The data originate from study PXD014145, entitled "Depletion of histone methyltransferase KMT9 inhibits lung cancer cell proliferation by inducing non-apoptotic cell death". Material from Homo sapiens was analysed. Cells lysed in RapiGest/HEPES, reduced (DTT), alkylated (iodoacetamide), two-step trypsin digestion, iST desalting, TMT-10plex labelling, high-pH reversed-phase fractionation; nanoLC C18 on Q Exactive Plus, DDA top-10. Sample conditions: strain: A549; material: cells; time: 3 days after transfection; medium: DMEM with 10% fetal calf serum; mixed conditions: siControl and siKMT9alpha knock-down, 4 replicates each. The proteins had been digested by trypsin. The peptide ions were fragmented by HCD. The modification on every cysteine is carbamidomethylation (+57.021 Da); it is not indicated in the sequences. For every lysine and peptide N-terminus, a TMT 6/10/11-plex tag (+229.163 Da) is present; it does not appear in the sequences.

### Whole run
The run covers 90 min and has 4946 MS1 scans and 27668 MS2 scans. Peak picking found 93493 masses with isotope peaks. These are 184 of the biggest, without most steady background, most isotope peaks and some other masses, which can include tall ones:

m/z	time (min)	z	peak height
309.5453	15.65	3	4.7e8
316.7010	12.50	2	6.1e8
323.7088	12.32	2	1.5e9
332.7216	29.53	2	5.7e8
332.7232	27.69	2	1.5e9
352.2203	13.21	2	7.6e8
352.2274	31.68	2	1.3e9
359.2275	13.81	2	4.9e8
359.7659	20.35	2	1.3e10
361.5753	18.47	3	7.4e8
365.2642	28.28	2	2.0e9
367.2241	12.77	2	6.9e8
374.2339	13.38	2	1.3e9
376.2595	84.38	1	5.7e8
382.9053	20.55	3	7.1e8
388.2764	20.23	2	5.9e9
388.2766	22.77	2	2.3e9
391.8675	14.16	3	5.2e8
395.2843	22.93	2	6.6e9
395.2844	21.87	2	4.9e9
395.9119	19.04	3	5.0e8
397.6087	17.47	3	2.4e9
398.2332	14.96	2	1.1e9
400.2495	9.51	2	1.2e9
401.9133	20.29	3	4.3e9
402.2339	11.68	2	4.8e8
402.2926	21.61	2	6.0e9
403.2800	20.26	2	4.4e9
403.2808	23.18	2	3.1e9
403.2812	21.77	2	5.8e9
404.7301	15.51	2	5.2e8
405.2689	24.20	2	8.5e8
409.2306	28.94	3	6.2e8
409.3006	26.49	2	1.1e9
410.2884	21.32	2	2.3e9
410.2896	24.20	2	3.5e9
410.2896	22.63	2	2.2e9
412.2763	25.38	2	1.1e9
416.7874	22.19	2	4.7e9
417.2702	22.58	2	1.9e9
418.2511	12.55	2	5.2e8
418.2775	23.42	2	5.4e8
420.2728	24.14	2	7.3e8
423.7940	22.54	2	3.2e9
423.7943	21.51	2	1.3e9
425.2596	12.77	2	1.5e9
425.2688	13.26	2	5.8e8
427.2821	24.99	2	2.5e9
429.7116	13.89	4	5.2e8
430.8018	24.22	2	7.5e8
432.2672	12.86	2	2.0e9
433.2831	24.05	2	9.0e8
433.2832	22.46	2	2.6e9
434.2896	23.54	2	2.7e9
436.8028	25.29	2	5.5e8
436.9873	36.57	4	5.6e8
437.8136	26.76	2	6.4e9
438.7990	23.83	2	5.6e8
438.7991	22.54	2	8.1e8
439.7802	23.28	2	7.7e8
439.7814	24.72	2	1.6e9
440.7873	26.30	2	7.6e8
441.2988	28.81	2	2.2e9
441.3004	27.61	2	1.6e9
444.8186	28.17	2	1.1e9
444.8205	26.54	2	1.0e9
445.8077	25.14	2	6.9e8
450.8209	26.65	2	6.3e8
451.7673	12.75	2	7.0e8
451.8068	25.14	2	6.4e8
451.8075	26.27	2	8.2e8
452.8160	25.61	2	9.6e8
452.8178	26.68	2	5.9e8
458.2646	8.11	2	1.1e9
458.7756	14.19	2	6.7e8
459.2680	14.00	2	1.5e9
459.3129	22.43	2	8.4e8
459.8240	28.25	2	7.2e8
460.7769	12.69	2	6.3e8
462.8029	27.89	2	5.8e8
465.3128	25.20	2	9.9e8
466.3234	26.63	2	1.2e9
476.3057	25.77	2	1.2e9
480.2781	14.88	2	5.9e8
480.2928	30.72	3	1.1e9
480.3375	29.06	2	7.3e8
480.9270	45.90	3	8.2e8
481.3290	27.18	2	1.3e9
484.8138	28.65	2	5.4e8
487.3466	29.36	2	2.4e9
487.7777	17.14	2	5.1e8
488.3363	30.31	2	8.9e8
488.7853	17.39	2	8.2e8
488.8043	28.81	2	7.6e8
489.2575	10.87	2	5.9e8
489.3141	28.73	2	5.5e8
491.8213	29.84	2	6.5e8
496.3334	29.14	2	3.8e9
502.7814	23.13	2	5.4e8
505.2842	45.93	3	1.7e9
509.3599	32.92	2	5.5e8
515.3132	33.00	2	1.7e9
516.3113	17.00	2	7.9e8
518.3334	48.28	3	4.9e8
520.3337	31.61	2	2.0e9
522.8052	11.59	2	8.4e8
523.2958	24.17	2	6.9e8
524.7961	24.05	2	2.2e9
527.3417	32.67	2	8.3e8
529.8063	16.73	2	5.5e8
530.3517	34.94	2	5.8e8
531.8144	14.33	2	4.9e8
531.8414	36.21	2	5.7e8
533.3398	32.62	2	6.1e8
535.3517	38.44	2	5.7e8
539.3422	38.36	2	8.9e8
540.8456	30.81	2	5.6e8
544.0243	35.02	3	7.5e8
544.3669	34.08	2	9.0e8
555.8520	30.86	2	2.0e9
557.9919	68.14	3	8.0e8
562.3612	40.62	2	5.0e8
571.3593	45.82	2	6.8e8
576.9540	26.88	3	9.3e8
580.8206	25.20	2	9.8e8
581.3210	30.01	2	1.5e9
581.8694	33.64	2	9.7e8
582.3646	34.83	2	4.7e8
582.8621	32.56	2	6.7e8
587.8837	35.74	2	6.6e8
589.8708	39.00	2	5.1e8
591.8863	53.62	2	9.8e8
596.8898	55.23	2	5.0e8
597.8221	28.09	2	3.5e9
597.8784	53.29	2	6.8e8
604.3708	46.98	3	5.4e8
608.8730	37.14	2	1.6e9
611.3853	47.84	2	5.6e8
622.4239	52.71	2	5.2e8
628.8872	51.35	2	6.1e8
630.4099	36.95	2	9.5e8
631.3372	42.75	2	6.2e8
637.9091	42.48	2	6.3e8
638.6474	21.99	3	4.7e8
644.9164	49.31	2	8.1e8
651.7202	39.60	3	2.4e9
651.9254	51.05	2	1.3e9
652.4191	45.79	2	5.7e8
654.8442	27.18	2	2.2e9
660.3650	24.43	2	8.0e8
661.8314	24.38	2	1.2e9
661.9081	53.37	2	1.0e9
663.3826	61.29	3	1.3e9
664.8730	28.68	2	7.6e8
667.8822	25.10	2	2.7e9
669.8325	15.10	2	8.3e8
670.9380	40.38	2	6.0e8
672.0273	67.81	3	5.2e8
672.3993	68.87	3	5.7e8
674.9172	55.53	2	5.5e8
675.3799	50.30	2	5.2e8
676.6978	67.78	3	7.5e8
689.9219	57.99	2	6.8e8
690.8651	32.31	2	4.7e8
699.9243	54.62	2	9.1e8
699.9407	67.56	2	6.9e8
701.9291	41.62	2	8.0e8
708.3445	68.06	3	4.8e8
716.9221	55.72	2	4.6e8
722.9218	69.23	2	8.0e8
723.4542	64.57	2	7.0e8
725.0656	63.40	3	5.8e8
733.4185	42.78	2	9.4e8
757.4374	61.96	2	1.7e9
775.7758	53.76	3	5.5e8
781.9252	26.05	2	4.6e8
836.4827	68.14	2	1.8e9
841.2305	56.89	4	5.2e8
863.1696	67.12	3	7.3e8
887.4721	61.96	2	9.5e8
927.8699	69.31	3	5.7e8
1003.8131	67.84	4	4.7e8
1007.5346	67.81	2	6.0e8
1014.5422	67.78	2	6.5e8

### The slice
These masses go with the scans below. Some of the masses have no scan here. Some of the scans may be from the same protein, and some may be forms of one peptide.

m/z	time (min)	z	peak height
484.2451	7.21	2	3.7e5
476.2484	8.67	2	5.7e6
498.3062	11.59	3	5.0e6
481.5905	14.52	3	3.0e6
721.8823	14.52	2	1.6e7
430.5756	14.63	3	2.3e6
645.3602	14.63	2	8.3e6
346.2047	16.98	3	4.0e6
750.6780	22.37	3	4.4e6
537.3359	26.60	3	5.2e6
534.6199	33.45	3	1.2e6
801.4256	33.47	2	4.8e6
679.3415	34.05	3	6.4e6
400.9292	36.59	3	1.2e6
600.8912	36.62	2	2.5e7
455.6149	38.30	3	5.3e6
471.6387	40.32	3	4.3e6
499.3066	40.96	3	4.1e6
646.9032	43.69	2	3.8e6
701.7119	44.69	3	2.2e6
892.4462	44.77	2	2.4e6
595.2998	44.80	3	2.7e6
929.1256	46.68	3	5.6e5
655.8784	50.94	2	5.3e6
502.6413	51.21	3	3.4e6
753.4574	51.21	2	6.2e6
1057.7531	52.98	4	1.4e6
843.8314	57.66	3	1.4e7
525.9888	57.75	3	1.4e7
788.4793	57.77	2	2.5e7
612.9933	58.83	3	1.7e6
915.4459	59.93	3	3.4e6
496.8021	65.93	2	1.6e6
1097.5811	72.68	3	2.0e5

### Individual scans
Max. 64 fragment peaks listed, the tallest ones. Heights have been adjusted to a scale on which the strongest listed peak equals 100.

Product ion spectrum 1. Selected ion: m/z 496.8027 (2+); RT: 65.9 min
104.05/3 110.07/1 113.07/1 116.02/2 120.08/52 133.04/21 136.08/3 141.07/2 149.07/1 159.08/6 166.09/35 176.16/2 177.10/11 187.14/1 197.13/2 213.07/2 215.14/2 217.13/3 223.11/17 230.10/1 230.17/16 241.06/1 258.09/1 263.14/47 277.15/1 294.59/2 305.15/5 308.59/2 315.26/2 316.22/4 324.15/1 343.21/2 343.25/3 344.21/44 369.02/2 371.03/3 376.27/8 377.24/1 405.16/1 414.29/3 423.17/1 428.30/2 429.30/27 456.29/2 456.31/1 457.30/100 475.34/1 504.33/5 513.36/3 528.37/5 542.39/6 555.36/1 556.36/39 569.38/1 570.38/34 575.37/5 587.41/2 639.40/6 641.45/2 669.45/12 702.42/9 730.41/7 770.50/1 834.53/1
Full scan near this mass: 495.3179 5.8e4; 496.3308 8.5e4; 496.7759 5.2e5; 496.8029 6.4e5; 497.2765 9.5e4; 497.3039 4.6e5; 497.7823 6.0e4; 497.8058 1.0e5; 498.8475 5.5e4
Top hit: NLVLTGF, probability 95%
Source protein: SUMO-activating enzyme subunit 2 (UBA2, Q9UBT2)
Assignments:
457.30 b2
120.08 F immonium
344.21 b1
556.36 b3
166.09 y1
429.30 a2
223.11 y2
230.17 whole tag
669.45 b4
159.08 internal TG
528.37 a3
316.22 a1
197.13 internal LT-H2O
641.45 a4
141.07 internal TG-H2O
215.14 internal LT
324.15 y3
770.50 b5
187.14 internal LT-CO

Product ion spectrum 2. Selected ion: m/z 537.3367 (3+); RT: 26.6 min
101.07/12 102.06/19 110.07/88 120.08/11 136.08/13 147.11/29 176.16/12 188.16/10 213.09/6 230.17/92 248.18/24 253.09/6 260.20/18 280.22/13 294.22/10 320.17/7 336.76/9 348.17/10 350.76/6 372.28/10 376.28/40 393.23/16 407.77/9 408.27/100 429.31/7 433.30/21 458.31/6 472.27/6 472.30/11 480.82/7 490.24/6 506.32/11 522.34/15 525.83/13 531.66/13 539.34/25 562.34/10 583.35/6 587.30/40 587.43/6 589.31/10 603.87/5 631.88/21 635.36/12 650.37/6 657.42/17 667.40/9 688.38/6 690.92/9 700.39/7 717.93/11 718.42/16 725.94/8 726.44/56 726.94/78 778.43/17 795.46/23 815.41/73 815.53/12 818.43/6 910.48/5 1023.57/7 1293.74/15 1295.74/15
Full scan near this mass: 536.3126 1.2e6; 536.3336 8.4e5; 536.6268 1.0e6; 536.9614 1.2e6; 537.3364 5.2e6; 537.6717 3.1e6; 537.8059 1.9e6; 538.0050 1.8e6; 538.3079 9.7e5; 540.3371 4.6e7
Top hit: KLDQQYK, probability 99%
Source protein: Sin3 histone deacetylase corepressor complex component SDS3 (SUDS3, Q9H7L9)
Assignments:
408.27 b3++
230.17 whole tag
376.28 y1
539.34 y2
795.46 y4
778.43 y4-NH3
531.66 p-NH3+++
136.08 Y immonium
101.07 Q immonium
472.30 b4++
294.22 b1++
667.40 y3
1023.57 y6
650.37 y3-NH3
587.43 b1
350.76 b2++
910.48 y5

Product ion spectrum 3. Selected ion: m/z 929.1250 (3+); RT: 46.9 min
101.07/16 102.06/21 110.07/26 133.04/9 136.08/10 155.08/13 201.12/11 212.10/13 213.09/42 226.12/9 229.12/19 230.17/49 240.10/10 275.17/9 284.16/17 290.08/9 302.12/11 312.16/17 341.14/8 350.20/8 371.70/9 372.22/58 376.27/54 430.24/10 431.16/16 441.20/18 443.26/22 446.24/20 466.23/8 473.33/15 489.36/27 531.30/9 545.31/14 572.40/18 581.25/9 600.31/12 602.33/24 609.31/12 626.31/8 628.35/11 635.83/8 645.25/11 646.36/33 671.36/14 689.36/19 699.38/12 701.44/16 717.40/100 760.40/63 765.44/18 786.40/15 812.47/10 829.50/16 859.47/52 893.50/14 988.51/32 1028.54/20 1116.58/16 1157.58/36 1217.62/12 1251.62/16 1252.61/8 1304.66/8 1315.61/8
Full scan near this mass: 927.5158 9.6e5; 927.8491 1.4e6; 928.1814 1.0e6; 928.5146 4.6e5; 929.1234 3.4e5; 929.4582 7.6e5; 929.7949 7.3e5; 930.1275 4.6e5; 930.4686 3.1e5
Top hit: ATEASAVEQTAESCEVQEM(+15.99)LK, probability 99%
Source protein: Cytospin-B (SPECC1, Q5M775)
Assignments:
760.40 b6
376.27 y1
859.47 b7
230.17 whole tag
988.51 b8
489.36 y2
602.33 b4
102.06 E immonium
572.40 y3-CH4SO
765.44 y4
101.07 Q immonium
829.50 y5-CH4SO
1116.58 b9
701.44 y4-CH4SO
893.50 y5
1217.62 b10
133.04 C(cam) immonium
531.30 b3

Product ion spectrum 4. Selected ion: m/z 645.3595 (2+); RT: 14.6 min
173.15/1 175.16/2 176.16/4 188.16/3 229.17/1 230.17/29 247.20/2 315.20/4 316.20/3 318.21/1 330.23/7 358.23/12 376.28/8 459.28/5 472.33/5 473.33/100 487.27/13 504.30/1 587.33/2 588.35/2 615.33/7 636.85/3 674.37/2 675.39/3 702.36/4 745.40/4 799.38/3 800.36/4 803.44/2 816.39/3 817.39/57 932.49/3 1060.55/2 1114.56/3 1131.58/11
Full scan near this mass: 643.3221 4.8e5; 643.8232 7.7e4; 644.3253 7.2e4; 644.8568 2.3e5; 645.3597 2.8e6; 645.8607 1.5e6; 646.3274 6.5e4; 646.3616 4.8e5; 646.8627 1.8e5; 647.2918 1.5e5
Top hit: QEQSDPK, probability 99%
Source protein: Protein PRRC2A (PRRC2A, P48634)
Assignments:
473.33 y2
817.39 b5
230.17 whole tag
487.27 b2
358.23 b1
376.28 y1
330.23 a1
615.33 b3
459.28 a2
702.36 b4
800.36 b5-NH3
799.38 b5-H2O
636.85 p-NH3++
932.49 y6
675.39 y4
803.44 y5
587.33 a3
674.37 a4
588.35 y3

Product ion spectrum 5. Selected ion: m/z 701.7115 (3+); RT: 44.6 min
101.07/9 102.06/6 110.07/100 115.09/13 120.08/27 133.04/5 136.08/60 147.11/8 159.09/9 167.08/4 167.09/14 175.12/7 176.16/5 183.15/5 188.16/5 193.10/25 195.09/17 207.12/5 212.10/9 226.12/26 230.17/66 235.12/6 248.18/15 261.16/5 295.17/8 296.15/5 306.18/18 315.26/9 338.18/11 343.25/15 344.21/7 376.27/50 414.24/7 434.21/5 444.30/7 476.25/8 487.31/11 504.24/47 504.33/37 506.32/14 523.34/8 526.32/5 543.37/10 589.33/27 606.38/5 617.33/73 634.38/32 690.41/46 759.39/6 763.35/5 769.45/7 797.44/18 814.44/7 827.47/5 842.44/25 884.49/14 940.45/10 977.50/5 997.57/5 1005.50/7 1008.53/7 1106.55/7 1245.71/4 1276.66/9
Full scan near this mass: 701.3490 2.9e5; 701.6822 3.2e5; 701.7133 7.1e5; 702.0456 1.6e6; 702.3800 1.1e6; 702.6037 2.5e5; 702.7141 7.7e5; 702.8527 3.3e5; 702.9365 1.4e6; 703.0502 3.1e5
Top hit: NCIPQYTLGHWQK, probability 99%
Source protein: Protoporphyrinogen oxidase (PPOX, P50336)
Assignments:
110.07 H immonium
617.33 b3
230.17 whole tag
136.08 Y immonium
376.27 y1
504.24 b2
690.41 y3
504.33 y2
589.33 a3
226.12 internal PQ
842.44 b5
195.09 internal GH
167.09 internal GH-CO
884.49 y5
487.31 y2-NH3
101.07 Q immonium
159.09 W immonium
1276.66 b9
476.25 a2
344.21 b1
1005.50 b6
414.24 y4++
1106.55 b7
814.44 a5
977.50 a6
827.47 y4
133.04 C(cam) immonium
997.57 y6

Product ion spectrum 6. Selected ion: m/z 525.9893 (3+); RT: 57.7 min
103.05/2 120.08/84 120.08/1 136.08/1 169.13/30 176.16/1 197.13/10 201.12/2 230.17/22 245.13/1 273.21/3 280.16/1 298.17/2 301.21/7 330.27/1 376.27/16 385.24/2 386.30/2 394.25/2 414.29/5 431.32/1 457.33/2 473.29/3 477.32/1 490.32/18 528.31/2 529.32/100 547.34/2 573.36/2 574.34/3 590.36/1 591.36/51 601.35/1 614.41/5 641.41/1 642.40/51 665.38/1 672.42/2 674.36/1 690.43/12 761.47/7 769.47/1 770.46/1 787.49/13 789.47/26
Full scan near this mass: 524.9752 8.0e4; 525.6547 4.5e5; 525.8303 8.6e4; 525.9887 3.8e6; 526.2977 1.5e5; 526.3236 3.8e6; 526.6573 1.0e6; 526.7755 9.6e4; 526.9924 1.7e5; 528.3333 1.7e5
Top hit: AIDIFPVTNK, probability 99%
Source protein: Inactive C-alpha-formylglycine-generating enzyme 2 (SUMF2, Q8NBJ7)
Assignments:
529.32 b3
120.08 F immonium
591.36 y3
642.40 b4
169.13 internal PV-CO
789.47 b5
230.17 whole tag
490.32 y2
376.27 y1
787.49 y5
690.43 y4
197.13 internal PV
301.21 b1
761.47 a5
614.41 a4
414.29 b2
473.29 y2-NH3
273.21 a1
574.34 y3-NH3
394.25 y5++
298.17 internal PVT
385.24 y5-H2O++
573.36 y3-H2O
201.12 internal VT
386.30 a2
672.42 y4-H2O
769.47 y5-H2O
770.46 y5-NH3
245.13 internal FP
280.16 internal PVT-H2O

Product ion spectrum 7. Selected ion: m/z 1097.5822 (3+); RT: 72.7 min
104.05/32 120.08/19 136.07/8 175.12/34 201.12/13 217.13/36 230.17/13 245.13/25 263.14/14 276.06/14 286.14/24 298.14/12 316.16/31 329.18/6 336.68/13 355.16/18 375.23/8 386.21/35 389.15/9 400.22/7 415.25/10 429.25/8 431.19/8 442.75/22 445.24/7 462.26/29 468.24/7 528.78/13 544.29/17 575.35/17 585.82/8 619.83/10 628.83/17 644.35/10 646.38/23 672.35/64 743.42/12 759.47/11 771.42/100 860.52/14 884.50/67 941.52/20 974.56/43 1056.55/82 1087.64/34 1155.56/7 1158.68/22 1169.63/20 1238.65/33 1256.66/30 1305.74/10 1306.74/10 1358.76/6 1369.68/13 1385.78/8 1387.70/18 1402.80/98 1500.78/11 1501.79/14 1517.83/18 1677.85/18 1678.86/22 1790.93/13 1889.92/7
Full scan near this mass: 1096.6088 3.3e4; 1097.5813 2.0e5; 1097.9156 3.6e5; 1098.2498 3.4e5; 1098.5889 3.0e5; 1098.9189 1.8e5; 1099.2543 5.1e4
Top hit: GQEQVLGDLSMILCDPFAINTLALSTVR, probability 99%
Source protein: Negative elongation factor B (NELFB, Q8WX92)
Assignments:
771.42 b5
1402.80 y13
1056.55 b8
884.50 b6
672.35 b4
974.56 y9
217.13 internal PF-CO
175.12 y1
1087.64 y10
1238.65 b10-H2O
104.05 M immonium
316.16 internal PFA
1256.66 b10
462.26 y4
245.13 internal PF
286.14 internal LGD
646.38 y6
1158.68 y11
1678.86 y15 isotope
941.52 b7
1169.63 b9
120.08 F immonium
1517.83 y14
1677.85 y15
1387.70 b11
544.29 b3
575.35 y5
860.52 y8
276.06 internal CD
230.17 whole tag
201.12 internal LS
1369.68 b11-H2O
1790.93 y16
743.42 a5
759.47 y7
1500.78 b12
644.35 a4
415.25 b2
1306.74 y12 isotope
1305.74 y12
389.15 internal LCD
431.19 internal DPFA
375.23 y3
429.25 internal PFAI
1385.78 y13-NH3
445.24 y4-NH3
400.22 internal AINT
329.18 internal INT

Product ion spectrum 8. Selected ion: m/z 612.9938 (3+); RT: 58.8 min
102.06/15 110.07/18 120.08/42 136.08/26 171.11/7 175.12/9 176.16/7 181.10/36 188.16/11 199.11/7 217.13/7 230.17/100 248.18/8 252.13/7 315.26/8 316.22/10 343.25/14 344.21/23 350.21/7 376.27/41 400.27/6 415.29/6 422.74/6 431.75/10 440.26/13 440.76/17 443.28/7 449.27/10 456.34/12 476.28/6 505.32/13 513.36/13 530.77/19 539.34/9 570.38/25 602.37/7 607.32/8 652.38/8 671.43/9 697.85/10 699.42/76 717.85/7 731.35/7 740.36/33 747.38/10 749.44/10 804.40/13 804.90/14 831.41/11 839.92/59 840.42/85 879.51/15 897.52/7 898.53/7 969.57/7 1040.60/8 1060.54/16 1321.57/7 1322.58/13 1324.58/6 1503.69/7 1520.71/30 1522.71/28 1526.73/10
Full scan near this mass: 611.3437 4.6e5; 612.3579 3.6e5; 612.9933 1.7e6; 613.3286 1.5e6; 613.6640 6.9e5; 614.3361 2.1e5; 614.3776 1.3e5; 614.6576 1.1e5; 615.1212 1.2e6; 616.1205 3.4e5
Top hit: not identified

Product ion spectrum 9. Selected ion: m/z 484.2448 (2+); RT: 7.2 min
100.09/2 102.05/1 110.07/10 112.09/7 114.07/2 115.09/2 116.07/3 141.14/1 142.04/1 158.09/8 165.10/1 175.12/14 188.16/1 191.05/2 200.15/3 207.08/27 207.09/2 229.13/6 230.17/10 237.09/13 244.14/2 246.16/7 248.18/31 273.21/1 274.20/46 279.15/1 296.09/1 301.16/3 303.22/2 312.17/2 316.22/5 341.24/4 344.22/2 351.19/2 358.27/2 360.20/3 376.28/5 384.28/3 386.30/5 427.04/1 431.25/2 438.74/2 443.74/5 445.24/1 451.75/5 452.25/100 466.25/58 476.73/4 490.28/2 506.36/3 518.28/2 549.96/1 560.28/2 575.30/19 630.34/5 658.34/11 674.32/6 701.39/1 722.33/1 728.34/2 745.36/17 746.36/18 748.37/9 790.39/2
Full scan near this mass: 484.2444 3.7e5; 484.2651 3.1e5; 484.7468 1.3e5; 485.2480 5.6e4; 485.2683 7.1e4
Top hit: NSSGM(+15.99)AR, probability 90%
Source protein: Protein DEK (DEK, P35659)
Assignments:
452.25 p-CH4SO++
575.30 b4
175.12 y1
658.34 b5-CH4SO
230.17 whole tag
158.09 y1-NH3
246.16 y2
112.09 R-NH3 immonium
229.13 y2-NH3
316.22 a1
490.28 a3
560.28 y6-CH4SO
344.22 b1
518.28 b3
431.25 b2
722.33 b5

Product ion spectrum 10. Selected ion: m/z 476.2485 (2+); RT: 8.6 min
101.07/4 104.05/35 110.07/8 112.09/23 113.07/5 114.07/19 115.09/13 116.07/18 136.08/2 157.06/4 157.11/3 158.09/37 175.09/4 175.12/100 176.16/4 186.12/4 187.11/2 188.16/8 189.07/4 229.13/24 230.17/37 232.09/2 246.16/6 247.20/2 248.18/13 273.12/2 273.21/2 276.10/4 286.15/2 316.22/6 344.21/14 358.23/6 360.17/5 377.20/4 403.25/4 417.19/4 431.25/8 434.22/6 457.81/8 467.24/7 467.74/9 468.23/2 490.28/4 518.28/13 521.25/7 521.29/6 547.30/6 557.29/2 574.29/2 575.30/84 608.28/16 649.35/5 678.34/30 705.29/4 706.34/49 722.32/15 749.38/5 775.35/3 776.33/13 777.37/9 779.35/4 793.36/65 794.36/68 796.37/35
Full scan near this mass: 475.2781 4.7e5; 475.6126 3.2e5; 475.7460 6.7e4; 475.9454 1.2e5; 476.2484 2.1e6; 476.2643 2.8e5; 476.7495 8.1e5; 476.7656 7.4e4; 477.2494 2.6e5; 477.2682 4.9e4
Against scan 9, the neutral mass is about 15.99 Da lighter. Shared peaks include that scan's b1, b2, b3, b4, y1 and y2. Moved by the same mass: scan 9's b5 to 706.34.
Top hit: NSSGMAR, probability 99%
Source protein: Protein DEK (DEK, P35659)
Assignments:
175.12 y1
575.30 b4
706.34 b5
158.09 y1-NH3
230.17 whole tag
104.05 M immonium
678.34 a5
229.13 y2-NH3
112.09 R-NH3 immonium
608.28 y6
344.21 b1
518.28 b3
777.37 b6
467.74 p-NH3++
431.25 b2
521.25 y5
467.24 p-H2O++
246.16 y2
434.22 y4
547.30 a4
316.22 a1
360.17 y3-NH3
749.38 a6
490.28 a3
403.25 a2
377.20 y3
189.07 internal GM
417.19 y4-NH3
276.10 internal SGM
157.11 y1-H2O
557.29 b4-H2O
232.09 internal SSG

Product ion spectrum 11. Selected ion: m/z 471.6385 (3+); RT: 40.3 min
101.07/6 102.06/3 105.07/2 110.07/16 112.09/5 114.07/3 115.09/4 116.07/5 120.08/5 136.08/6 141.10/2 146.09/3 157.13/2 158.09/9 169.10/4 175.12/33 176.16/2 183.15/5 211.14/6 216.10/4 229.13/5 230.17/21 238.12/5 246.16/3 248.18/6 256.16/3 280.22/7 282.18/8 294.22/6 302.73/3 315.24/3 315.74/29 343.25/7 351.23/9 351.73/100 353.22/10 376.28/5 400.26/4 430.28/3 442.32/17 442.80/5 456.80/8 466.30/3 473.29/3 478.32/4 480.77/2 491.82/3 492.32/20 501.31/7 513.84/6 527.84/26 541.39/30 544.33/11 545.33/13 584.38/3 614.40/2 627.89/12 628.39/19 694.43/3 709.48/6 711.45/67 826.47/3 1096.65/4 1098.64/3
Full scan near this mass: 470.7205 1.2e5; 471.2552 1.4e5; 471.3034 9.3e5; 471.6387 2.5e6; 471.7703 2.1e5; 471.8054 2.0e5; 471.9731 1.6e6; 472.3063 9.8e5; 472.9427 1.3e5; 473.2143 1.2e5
Top hit: KDPLAALAR, probability 99%
Source protein: Cytospin-B (SPECC1, Q5M775)
Assignments:
351.73 b2++
711.45 y7
175.12 y1
527.84 b6++
230.17 whole tag
492.32 b5++
353.22 internal PLAA
158.09 y1-NH3
456.80 b4++
282.18 internal PLA
501.31 y5
211.14 internal PL
294.22 b1++
183.15 internal PL-CO
229.13 y2-NH3
112.09 R-NH3 immonium
400.26 b3++
584.38 b7++
694.43 y7-NH3
466.30 internal PLAAL
826.47 y8
246.16 y2
256.16 internal LAA
430.28 y4
614.40 y6

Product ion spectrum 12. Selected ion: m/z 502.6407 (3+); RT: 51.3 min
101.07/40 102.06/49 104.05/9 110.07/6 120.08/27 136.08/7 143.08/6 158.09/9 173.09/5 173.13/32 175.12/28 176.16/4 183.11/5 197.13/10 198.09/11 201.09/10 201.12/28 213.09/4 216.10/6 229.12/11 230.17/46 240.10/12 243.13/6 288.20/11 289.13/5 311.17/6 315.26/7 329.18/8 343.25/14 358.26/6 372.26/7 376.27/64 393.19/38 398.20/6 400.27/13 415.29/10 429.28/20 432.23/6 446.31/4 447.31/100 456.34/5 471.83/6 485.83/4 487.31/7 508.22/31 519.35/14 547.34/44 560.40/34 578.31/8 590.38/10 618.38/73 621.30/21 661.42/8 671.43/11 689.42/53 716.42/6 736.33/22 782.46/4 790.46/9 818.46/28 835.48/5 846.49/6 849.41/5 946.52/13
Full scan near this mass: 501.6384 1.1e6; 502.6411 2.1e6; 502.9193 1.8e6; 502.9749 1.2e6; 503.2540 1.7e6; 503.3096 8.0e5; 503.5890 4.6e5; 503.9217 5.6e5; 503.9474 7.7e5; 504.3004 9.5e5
Top hit: IGFAAEQLAK, probability 99%
Source protein: Dolichyl-diphosphooligosaccharide--protein glycosyltransferase subunit TUSC3 (TUSC3, Q13454)
Assignments:
447.31 y2
618.38 b4
376.27 y1
689.42 b5
102.06 E immonium
230.17 whole tag
547.34 b3
101.07 Q immonium
560.40 y3
818.46 b6
120.08 F immonium
343.25 b1
519.35 a3
946.52 b7
400.27 b2
671.43 y4-NH3
590.38 a4
201.09 internal AE
790.46 a6
661.42 a5
315.26 a1
358.26 y1-H2O
143.08 internal AA
173.09 internal AE-CO

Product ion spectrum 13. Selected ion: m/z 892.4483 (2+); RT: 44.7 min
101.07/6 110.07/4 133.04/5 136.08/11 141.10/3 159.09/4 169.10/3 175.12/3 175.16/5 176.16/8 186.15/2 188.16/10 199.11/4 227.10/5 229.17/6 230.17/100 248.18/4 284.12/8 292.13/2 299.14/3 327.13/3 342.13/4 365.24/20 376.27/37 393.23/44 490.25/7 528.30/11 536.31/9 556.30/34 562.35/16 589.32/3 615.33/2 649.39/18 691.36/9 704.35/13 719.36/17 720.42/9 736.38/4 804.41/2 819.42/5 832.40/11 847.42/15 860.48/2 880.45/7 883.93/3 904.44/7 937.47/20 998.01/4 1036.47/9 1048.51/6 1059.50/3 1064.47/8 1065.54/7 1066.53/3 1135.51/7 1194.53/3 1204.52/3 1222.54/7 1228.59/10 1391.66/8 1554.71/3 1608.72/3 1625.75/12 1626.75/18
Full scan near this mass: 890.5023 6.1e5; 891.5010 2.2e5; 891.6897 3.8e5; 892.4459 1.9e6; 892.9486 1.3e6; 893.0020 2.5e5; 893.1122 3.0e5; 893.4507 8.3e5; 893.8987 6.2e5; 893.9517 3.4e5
Top hit: YYYQGCASWK, probability 99%
Source protein: 5'-3' exoribonuclease 2 (XRN2, Q9H0D6)
Assignments:
230.17 whole tag
393.23 b1
376.27 y1
556.30 b2
365.24 a1
937.47 y6
649.39 y3
719.36 b3
562.35 y2
847.42 b4
528.30 a2
136.08 Y immonium
1228.59 y8
691.36 a3
720.42 y4
1036.47 a6
1391.66 y9
1064.47 b6
880.45 y5
904.44 b5
1135.51 b7
1222.54 b8
101.07 Q immonium
1048.51 y7-NH3
133.04 C(cam) immonium
819.42 a4
159.09 W immonium
299.14 internal YY-CO
1204.52 b8-H2O
327.13 internal YY
883.93 p-NH3++
292.13 internal YQ

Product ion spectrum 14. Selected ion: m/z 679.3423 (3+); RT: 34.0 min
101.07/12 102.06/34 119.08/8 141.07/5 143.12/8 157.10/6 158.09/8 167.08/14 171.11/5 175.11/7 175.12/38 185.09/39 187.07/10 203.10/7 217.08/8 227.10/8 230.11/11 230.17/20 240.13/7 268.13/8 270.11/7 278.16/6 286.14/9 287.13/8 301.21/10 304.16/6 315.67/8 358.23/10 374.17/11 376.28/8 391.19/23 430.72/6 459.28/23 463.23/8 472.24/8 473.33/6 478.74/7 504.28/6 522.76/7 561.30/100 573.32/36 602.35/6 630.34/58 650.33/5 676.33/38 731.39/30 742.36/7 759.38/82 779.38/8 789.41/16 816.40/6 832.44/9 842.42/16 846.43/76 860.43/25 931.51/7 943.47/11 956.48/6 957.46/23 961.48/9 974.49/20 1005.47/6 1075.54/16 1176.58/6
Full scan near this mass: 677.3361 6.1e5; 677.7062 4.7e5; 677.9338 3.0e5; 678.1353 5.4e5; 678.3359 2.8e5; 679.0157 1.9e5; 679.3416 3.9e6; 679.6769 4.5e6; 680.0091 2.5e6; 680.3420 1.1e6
Top hit: no confident match

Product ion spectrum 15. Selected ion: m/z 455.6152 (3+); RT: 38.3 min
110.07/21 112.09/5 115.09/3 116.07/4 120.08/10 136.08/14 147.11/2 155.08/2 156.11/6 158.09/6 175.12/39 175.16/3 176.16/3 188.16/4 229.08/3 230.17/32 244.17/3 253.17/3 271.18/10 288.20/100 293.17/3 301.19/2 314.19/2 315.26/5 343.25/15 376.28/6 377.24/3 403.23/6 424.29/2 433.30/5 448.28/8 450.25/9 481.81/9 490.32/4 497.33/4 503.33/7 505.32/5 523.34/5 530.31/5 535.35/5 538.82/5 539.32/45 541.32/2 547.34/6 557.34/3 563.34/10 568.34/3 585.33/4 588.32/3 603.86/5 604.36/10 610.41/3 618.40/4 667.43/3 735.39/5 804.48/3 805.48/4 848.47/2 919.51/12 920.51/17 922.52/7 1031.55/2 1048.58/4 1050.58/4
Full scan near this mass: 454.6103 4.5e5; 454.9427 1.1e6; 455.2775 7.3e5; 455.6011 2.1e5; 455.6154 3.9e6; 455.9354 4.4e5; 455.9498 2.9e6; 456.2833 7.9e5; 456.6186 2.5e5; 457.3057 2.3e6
Top hit: LFKDDIR, probability 98%
Source protein: SUMO-activating enzyme subunit 2 (UBA2, Q9UBT2)
Assignments:
288.20 y2
539.32 b5++
175.12 y1
230.17 whole tag
343.25 b1
120.08 F immonium
271.18 y2-NH3
481.81 b4++
158.09 y1-NH3
403.23 y3
530.31 b5-H2O++
315.26 a1
112.09 R-NH3 immonium
735.39 internal FKDD
490.32 b2
588.32 internal KDD
424.29 b3++

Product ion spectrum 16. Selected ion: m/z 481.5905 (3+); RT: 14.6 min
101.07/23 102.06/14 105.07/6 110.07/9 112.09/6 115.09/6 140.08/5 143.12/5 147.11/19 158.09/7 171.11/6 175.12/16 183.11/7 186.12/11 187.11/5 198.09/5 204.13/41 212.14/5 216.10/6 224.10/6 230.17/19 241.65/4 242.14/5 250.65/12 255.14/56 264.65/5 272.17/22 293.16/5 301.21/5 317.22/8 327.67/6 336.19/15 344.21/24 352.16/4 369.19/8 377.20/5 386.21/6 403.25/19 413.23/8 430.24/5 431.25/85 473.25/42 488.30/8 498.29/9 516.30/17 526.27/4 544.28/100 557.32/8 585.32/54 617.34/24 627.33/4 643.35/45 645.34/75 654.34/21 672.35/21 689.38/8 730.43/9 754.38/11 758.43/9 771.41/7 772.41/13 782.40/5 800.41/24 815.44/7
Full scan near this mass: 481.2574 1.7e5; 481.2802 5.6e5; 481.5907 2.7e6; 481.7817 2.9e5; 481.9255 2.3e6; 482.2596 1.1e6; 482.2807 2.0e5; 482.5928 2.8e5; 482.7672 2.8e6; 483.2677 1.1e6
Top hit: NSPGSQVASNPR, probability 99%
Source protein: 5'-3' exoribonuclease 2 (XRN2, Q9H0D6)
Assignments:
544.28 y5
431.25 b2
255.14 y2-NH3
585.32 b4
643.35 y6
473.25 y4
800.41 b6
344.21 b1
101.07 Q immonium
272.17 y2
654.34 b5-H2O
672.35 b5
403.25 a2
230.17 whole tag
175.12 y1
772.41 a6
754.38 y7-NH3
413.23 b2-H2O
369.19 y3-NH3
557.32 a4
158.09 y1-NH3
771.41 y7
112.09 R-NH3 immonium
216.10 internal SQ
171.11 internal VA
386.21 y3
782.40 b6-H2O
198.09 internal SQ-H2O
377.20 y7-H2O++
143.12 internal VA-CO
526.27 y5-H2O

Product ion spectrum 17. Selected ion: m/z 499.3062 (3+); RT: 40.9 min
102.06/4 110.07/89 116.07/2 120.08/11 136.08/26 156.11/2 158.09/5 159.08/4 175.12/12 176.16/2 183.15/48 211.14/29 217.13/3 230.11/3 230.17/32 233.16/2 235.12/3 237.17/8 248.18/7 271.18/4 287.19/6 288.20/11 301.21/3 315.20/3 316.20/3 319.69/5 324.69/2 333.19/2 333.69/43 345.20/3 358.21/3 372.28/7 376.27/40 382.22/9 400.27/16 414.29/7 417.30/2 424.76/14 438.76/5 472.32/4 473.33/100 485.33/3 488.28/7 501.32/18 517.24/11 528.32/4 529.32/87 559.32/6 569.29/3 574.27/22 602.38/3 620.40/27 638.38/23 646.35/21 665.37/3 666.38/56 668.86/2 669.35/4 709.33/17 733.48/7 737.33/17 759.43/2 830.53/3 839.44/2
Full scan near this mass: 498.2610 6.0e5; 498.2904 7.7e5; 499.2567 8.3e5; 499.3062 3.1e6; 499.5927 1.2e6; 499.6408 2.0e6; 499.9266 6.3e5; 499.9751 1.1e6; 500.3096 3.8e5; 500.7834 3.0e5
Top hit: GLEHPLFPK, probability 99%
Source protein: SLIT-ROBO Rho GTPase-activating protein 2 (SRGAP2, O75044)
Assignments:
473.33 y2
110.07 H immonium
529.32 b3
666.38 b4
183.15 internal PL-CO
333.69 b4++
376.27 y1
230.17 whole tag
211.14 internal PL
620.40 y3
638.38 a4
501.32 a3
400.27 b2
120.08 F immonium
382.22 b5++
237.17 y2++
372.28 a2
733.48 y4
287.19 b1
438.76 b6++
102.06 E immonium
830.53 y5
602.38 y3-H2O
235.12 internal HP
358.21 internal PLF
324.69 b4-H2O++

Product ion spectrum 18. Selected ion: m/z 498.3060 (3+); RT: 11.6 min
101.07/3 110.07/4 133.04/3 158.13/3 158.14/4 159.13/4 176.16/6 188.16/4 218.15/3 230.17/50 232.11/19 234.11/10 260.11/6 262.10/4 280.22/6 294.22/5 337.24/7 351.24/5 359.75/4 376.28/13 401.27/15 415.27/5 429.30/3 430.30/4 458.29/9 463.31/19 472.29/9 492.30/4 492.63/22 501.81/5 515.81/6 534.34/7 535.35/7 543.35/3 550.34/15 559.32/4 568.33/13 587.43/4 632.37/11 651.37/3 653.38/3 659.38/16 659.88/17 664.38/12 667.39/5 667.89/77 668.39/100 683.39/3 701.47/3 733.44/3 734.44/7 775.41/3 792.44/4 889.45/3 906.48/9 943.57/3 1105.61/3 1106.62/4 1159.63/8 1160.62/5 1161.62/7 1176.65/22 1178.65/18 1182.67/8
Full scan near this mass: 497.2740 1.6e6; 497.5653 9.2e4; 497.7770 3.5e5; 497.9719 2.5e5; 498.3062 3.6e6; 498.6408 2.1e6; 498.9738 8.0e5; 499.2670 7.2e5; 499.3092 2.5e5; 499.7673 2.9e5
Top hit: KNQNSSK, probability 99%
Source protein: Protein DEK (DEK, P35659)
Assignments:
230.17 whole tag
492.63 p-NH3+++
463.31 y2
550.34 y3
376.28 y1
664.38 y4
906.48 y6
472.29 b4++
515.81 b5++
415.27 b3++
294.22 b1++
351.24 b2++
492.30 p-H2O+++
792.44 y5
559.32 b6++
587.43 b1
943.57 b4
101.07 Q immonium
775.41 y5-NH3
889.45 y6-NH3
701.47 b2

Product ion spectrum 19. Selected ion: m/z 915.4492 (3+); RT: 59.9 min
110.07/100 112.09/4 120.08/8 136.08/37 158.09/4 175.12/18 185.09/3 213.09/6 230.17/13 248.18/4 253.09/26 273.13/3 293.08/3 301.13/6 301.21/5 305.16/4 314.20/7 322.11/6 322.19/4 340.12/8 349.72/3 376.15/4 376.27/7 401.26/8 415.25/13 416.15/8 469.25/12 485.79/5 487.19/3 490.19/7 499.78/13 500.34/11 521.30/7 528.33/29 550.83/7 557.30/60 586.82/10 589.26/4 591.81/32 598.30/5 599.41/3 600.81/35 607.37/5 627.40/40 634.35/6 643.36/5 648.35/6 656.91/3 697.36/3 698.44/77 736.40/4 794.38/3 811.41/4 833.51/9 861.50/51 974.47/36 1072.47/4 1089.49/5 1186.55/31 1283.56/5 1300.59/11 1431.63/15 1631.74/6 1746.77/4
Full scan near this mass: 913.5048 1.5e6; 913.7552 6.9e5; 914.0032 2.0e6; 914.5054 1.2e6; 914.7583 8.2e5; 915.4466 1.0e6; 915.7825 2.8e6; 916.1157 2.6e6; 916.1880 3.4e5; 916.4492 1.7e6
Top hit: ANIVAYHDSIMNPDYNVEFFR, probability 99%
Source protein: SUMO-activating enzyme subunit 2 (UBA2, Q9UBT2)
Assignments:
110.07 H immonium
698.44 b5
557.30 b8++
861.50 b6
627.40 b4
136.08 Y immonium
974.47 y7
600.81 b9++
591.81 b9-H2O++
1186.55 y9
528.33 b3
253.09 internal HD
175.12 y1
1431.63 y11
230.17 whole tag
415.25 b2
499.78 b7++
469.25 y3
500.34 a3
1300.59 y10
833.51 a6
120.08 F immonium
340.12 internal HDS
416.15 internal YHD
490.19 internal NPDY
648.35 b10-H2O++
213.09 internal PD
322.11 internal HDS-H2O
301.13 internal YH
1631.74 y13
301.21 b1
1089.49 y8
1283.56 y10-NH3
598.30 y4
305.16 y2-NH3
589.26 internal PDYNV
376.15 internal PDY
158.09 y1-NH3
811.41 y6
1746.77 y14
322.19 y2
1072.47 y8-NH3
112.09 R-NH3 immonium
487.19 internal AYHD
273.13 internal YH-CO
599.41 a4
697.36 y5
185.09 internal PD-CO
794.38 y6-NH3

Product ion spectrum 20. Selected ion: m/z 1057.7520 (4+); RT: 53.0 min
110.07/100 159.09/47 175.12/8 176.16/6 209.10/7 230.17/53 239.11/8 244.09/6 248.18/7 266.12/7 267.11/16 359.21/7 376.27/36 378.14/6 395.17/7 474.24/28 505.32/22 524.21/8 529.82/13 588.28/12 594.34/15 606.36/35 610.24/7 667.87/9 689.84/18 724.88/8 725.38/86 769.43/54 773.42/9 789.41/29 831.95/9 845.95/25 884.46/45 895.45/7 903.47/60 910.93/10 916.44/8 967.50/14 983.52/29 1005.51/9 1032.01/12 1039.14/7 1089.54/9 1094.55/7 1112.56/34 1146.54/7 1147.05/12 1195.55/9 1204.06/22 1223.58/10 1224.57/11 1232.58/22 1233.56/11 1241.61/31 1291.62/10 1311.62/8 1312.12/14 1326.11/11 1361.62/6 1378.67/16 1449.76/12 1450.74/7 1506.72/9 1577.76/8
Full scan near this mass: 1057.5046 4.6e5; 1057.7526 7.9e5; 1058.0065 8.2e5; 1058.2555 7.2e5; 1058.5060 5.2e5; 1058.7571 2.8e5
Top hit: EDNLKEFDQLDQENDDGWAGAHEEVDYTEK with an M+1 precursor, probability 80%; or EDNLKEFDQLDQEN(+0.98)DDGWAGAHEEVDYTEK, probability 5%
Deamidation and a 13C precursor both add about 1 Da.
Source protein: Protein PRRC2A (PRRC2A, P48634)
Assignments under the best match:
110.07 H immonium
725.38 b8++
903.47 b11++
769.43 y4
230.17 whole tag
159.09 W immonium
884.46 y5
376.27 y1
606.36 y3
1112.56 y7
1241.61 y8
789.41 b9++
983.52 y6
474.24 b2
845.95 b10++
505.32 y2
1232.58 b17++
1204.06 b16++
689.84 y9++
267.11 internal HE
1378.67 y9
594.34 b6++
967.50 b12++
529.82 b5++
1032.01 b13++
1449.76 b8
588.28 b3
1147.05 b15++ isotope
1224.57 y8-NH3
910.93 y14++
1506.72 y11
667.87 b7++
1195.55 b16-NH3++
1577.76 y12
239.11 internal HE-CO
1094.55 y7-H2O
395.17 internal GAHE
1146.54 b15++
266.12 internal GAH
1039.14 b23+++
209.10 internal AH
359.21 b1
244.09 internal DQ

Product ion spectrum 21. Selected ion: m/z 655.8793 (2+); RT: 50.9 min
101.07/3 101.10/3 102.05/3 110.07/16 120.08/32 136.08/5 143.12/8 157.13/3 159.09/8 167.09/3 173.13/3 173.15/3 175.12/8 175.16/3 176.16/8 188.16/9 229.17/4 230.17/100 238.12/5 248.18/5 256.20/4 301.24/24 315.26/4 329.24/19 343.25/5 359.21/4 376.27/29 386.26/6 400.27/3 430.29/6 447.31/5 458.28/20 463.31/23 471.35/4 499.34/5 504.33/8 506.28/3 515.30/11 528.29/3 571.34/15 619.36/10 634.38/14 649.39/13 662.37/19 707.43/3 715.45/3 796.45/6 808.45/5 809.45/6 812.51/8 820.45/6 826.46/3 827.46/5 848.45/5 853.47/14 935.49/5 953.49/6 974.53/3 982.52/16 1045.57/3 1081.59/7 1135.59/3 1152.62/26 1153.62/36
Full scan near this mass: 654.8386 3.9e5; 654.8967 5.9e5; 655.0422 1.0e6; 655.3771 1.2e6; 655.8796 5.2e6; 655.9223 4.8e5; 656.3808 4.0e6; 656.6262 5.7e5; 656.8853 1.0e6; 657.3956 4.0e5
Top hit: VEGFWSK, probability 99%
Source protein: Activity-dependent neuroprotector homeobox protein (ADNP, Q9H2P0)
Assignments:
230.17 whole tag
120.08 F immonium
376.27 y1
301.24 a1
463.31 y2
458.28 b2
662.37 b4
329.24 b1
982.52 y6
853.47 y5
634.38 a4
649.39 y3
515.30 b3
159.09 W immonium
820.45 a5
430.29 a2
796.45 y4
935.49 b6
848.45 b5
102.05 E immonium

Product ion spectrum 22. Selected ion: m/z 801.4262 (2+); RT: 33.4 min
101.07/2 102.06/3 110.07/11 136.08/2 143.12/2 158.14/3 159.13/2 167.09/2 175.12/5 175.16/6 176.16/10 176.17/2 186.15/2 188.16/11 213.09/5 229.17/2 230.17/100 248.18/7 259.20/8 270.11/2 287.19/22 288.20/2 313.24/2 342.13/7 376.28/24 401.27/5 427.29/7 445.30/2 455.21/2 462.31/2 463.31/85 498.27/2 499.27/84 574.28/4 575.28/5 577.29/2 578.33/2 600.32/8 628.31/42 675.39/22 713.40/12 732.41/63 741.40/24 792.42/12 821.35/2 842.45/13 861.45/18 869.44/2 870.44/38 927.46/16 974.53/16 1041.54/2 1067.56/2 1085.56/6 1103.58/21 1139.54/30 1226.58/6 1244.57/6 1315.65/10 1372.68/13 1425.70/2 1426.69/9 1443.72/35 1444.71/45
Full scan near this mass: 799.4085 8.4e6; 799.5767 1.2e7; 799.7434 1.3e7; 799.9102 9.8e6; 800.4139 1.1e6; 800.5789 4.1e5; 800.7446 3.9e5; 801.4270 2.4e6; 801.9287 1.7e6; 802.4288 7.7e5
Top hit: GPDELEGPDSK, probability 99%
Source protein: Protein PRRC2A (PRRC2A, P48634)
Assignments:
230.17 whole tag
463.31 y2
499.27 b3
732.41 y5
628.31 b4
870.44 b6
1139.54 b9
741.40 b5
376.28 y1
675.39 y4
287.19 b1
1103.58 y8
861.45 y6
927.46 b7
974.53 y7
842.45 a6
713.40 a5
792.42 p-H2O++
1315.65 y10
600.32 a4
259.20 a1
342.13 internal PDE
1226.58 b10
1085.56 y8-H2O
213.09 internal PD
102.06 E immonium
578.33 y3
445.30 y2-H2O
455.21 internal PDEL
270.11 internal GPD

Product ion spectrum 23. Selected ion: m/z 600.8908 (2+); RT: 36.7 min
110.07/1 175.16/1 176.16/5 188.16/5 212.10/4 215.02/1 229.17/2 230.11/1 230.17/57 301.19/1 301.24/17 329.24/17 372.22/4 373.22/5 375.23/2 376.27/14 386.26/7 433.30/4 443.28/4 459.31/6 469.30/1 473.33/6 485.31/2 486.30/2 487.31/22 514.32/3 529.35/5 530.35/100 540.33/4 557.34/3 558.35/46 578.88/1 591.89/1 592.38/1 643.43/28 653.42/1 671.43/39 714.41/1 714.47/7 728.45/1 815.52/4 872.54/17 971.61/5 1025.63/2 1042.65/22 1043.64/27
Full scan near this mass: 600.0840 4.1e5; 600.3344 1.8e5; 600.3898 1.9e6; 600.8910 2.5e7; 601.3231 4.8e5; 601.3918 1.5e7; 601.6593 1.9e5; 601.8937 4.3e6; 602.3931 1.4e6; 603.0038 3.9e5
Top hit: VGTALPGK, probability 99%
Source protein: 1,4-alpha-glucan-branching enzyme (GBE1, Q04446)
Assignments:
530.35 y3
230.17 whole tag
558.35 b4
671.43 b5
643.43 y4
487.31 b3
301.24 a1
329.24 b1
872.54 y7
376.27 y1
714.47 y5
386.26 b2
459.31 a3
433.30 y2
815.52 y6
212.10 internal GTA-H2O
540.33 b4-H2O
592.38 p-H2O++ isotope
591.89 p-H2O++
653.42 b5-H2O
230.11 internal GTA
469.30 b3-H2O

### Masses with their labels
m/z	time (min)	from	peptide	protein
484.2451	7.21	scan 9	NSSGM(+15.99)AR	DEK
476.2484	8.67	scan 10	NSSGMAR	DEK
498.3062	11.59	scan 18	KNQNSSK	DEK
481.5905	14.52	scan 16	NSPGSQVASNPR	XRN2
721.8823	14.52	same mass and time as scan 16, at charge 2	NSPGSQVASNPR	XRN2
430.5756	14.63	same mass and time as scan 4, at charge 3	QEQSDPK	PRRC2A
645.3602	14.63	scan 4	QEQSDPK	PRRC2A
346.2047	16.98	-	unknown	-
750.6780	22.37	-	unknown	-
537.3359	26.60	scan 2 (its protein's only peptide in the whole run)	KLDQQYK	SUDS3 (rests on one peptide)
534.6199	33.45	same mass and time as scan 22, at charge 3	GPDELEGPDSK	PRRC2A
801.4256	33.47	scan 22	GPDELEGPDSK	PRRC2A
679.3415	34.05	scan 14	unknown	-
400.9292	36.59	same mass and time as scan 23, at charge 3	VGTALPGK	GBE1
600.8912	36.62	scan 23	VGTALPGK	GBE1
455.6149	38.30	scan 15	LFKDDIR	UBA2
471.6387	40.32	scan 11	KDPLAALAR	SPECC1
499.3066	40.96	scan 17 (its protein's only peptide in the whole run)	GLEHPLFPK	SRGAP2 (rests on one peptide)
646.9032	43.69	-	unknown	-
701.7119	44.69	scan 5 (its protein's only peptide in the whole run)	NCIPQYTLGHWQK	PPOX (rests on one peptide)
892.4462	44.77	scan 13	YYYQGCASWK	XRN2
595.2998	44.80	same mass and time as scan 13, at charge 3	YYYQGCASWK	XRN2
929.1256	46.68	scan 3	ATEASAVEQTAESCEVQEM(+15.99)LK	SPECC1
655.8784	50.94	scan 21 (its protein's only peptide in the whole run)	VEGFWSK	ADNP (rests on one peptide)
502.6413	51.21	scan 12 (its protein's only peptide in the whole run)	IGFAAEQLAK	TUSC3 (rests on one peptide)
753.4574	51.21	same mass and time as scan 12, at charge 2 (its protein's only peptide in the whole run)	IGFAAEQLAK	TUSC3 (rests on one peptide)
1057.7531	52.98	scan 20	EDNLKEFDQLDQENDDGWAGAHEEVDYTEK with an M+1 precursor (uncertain)	PRRC2A
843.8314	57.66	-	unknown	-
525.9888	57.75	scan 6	AIDIFPVTNK	SUMF2
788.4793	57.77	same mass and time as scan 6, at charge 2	AIDIFPVTNK	SUMF2
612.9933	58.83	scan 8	unknown	-
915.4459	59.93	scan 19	ANIVAYHDSIMNPDYNVEFFR	UBA2
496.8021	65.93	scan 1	NLVLTGF	UBA2
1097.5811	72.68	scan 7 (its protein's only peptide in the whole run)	GQEQVLGDLSMILCDPFAINTLALSTVR	NELFB (rests on one peptide)

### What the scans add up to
- Scans 1, 15 and 19: 3 peptides of SUMO-activating enzyme subunit 2 (UBA2, Q9UBT2). These scans cover residues 35-41, 87-107 and 258-264 of its 640 residues.
- Scans 3 and 11: 2 peptides of Cytospin-B (SPECC1, Q5M775). These scans cover residues 565-585 and 950-958 of its 1068 residues.
- Scans 4, 20 and 22: 3 peptides of Protein PRRC2A (PRRC2A, P48634). These scans cover residues 90-96, 214-224 and 309-338 of its 2157 residues.
- Scans 9, 10 and 18: 2 peptides of Protein DEK (DEK, P35659). These scans cover residues 209-215 and 292-298 of its 375 residues.
- Scans 13 and 16: 2 peptides of 5'-3' exoribonuclease 2 (XRN2, Q9H0D6). These scans cover residues 447-458 and 552-561 of its 950 residues.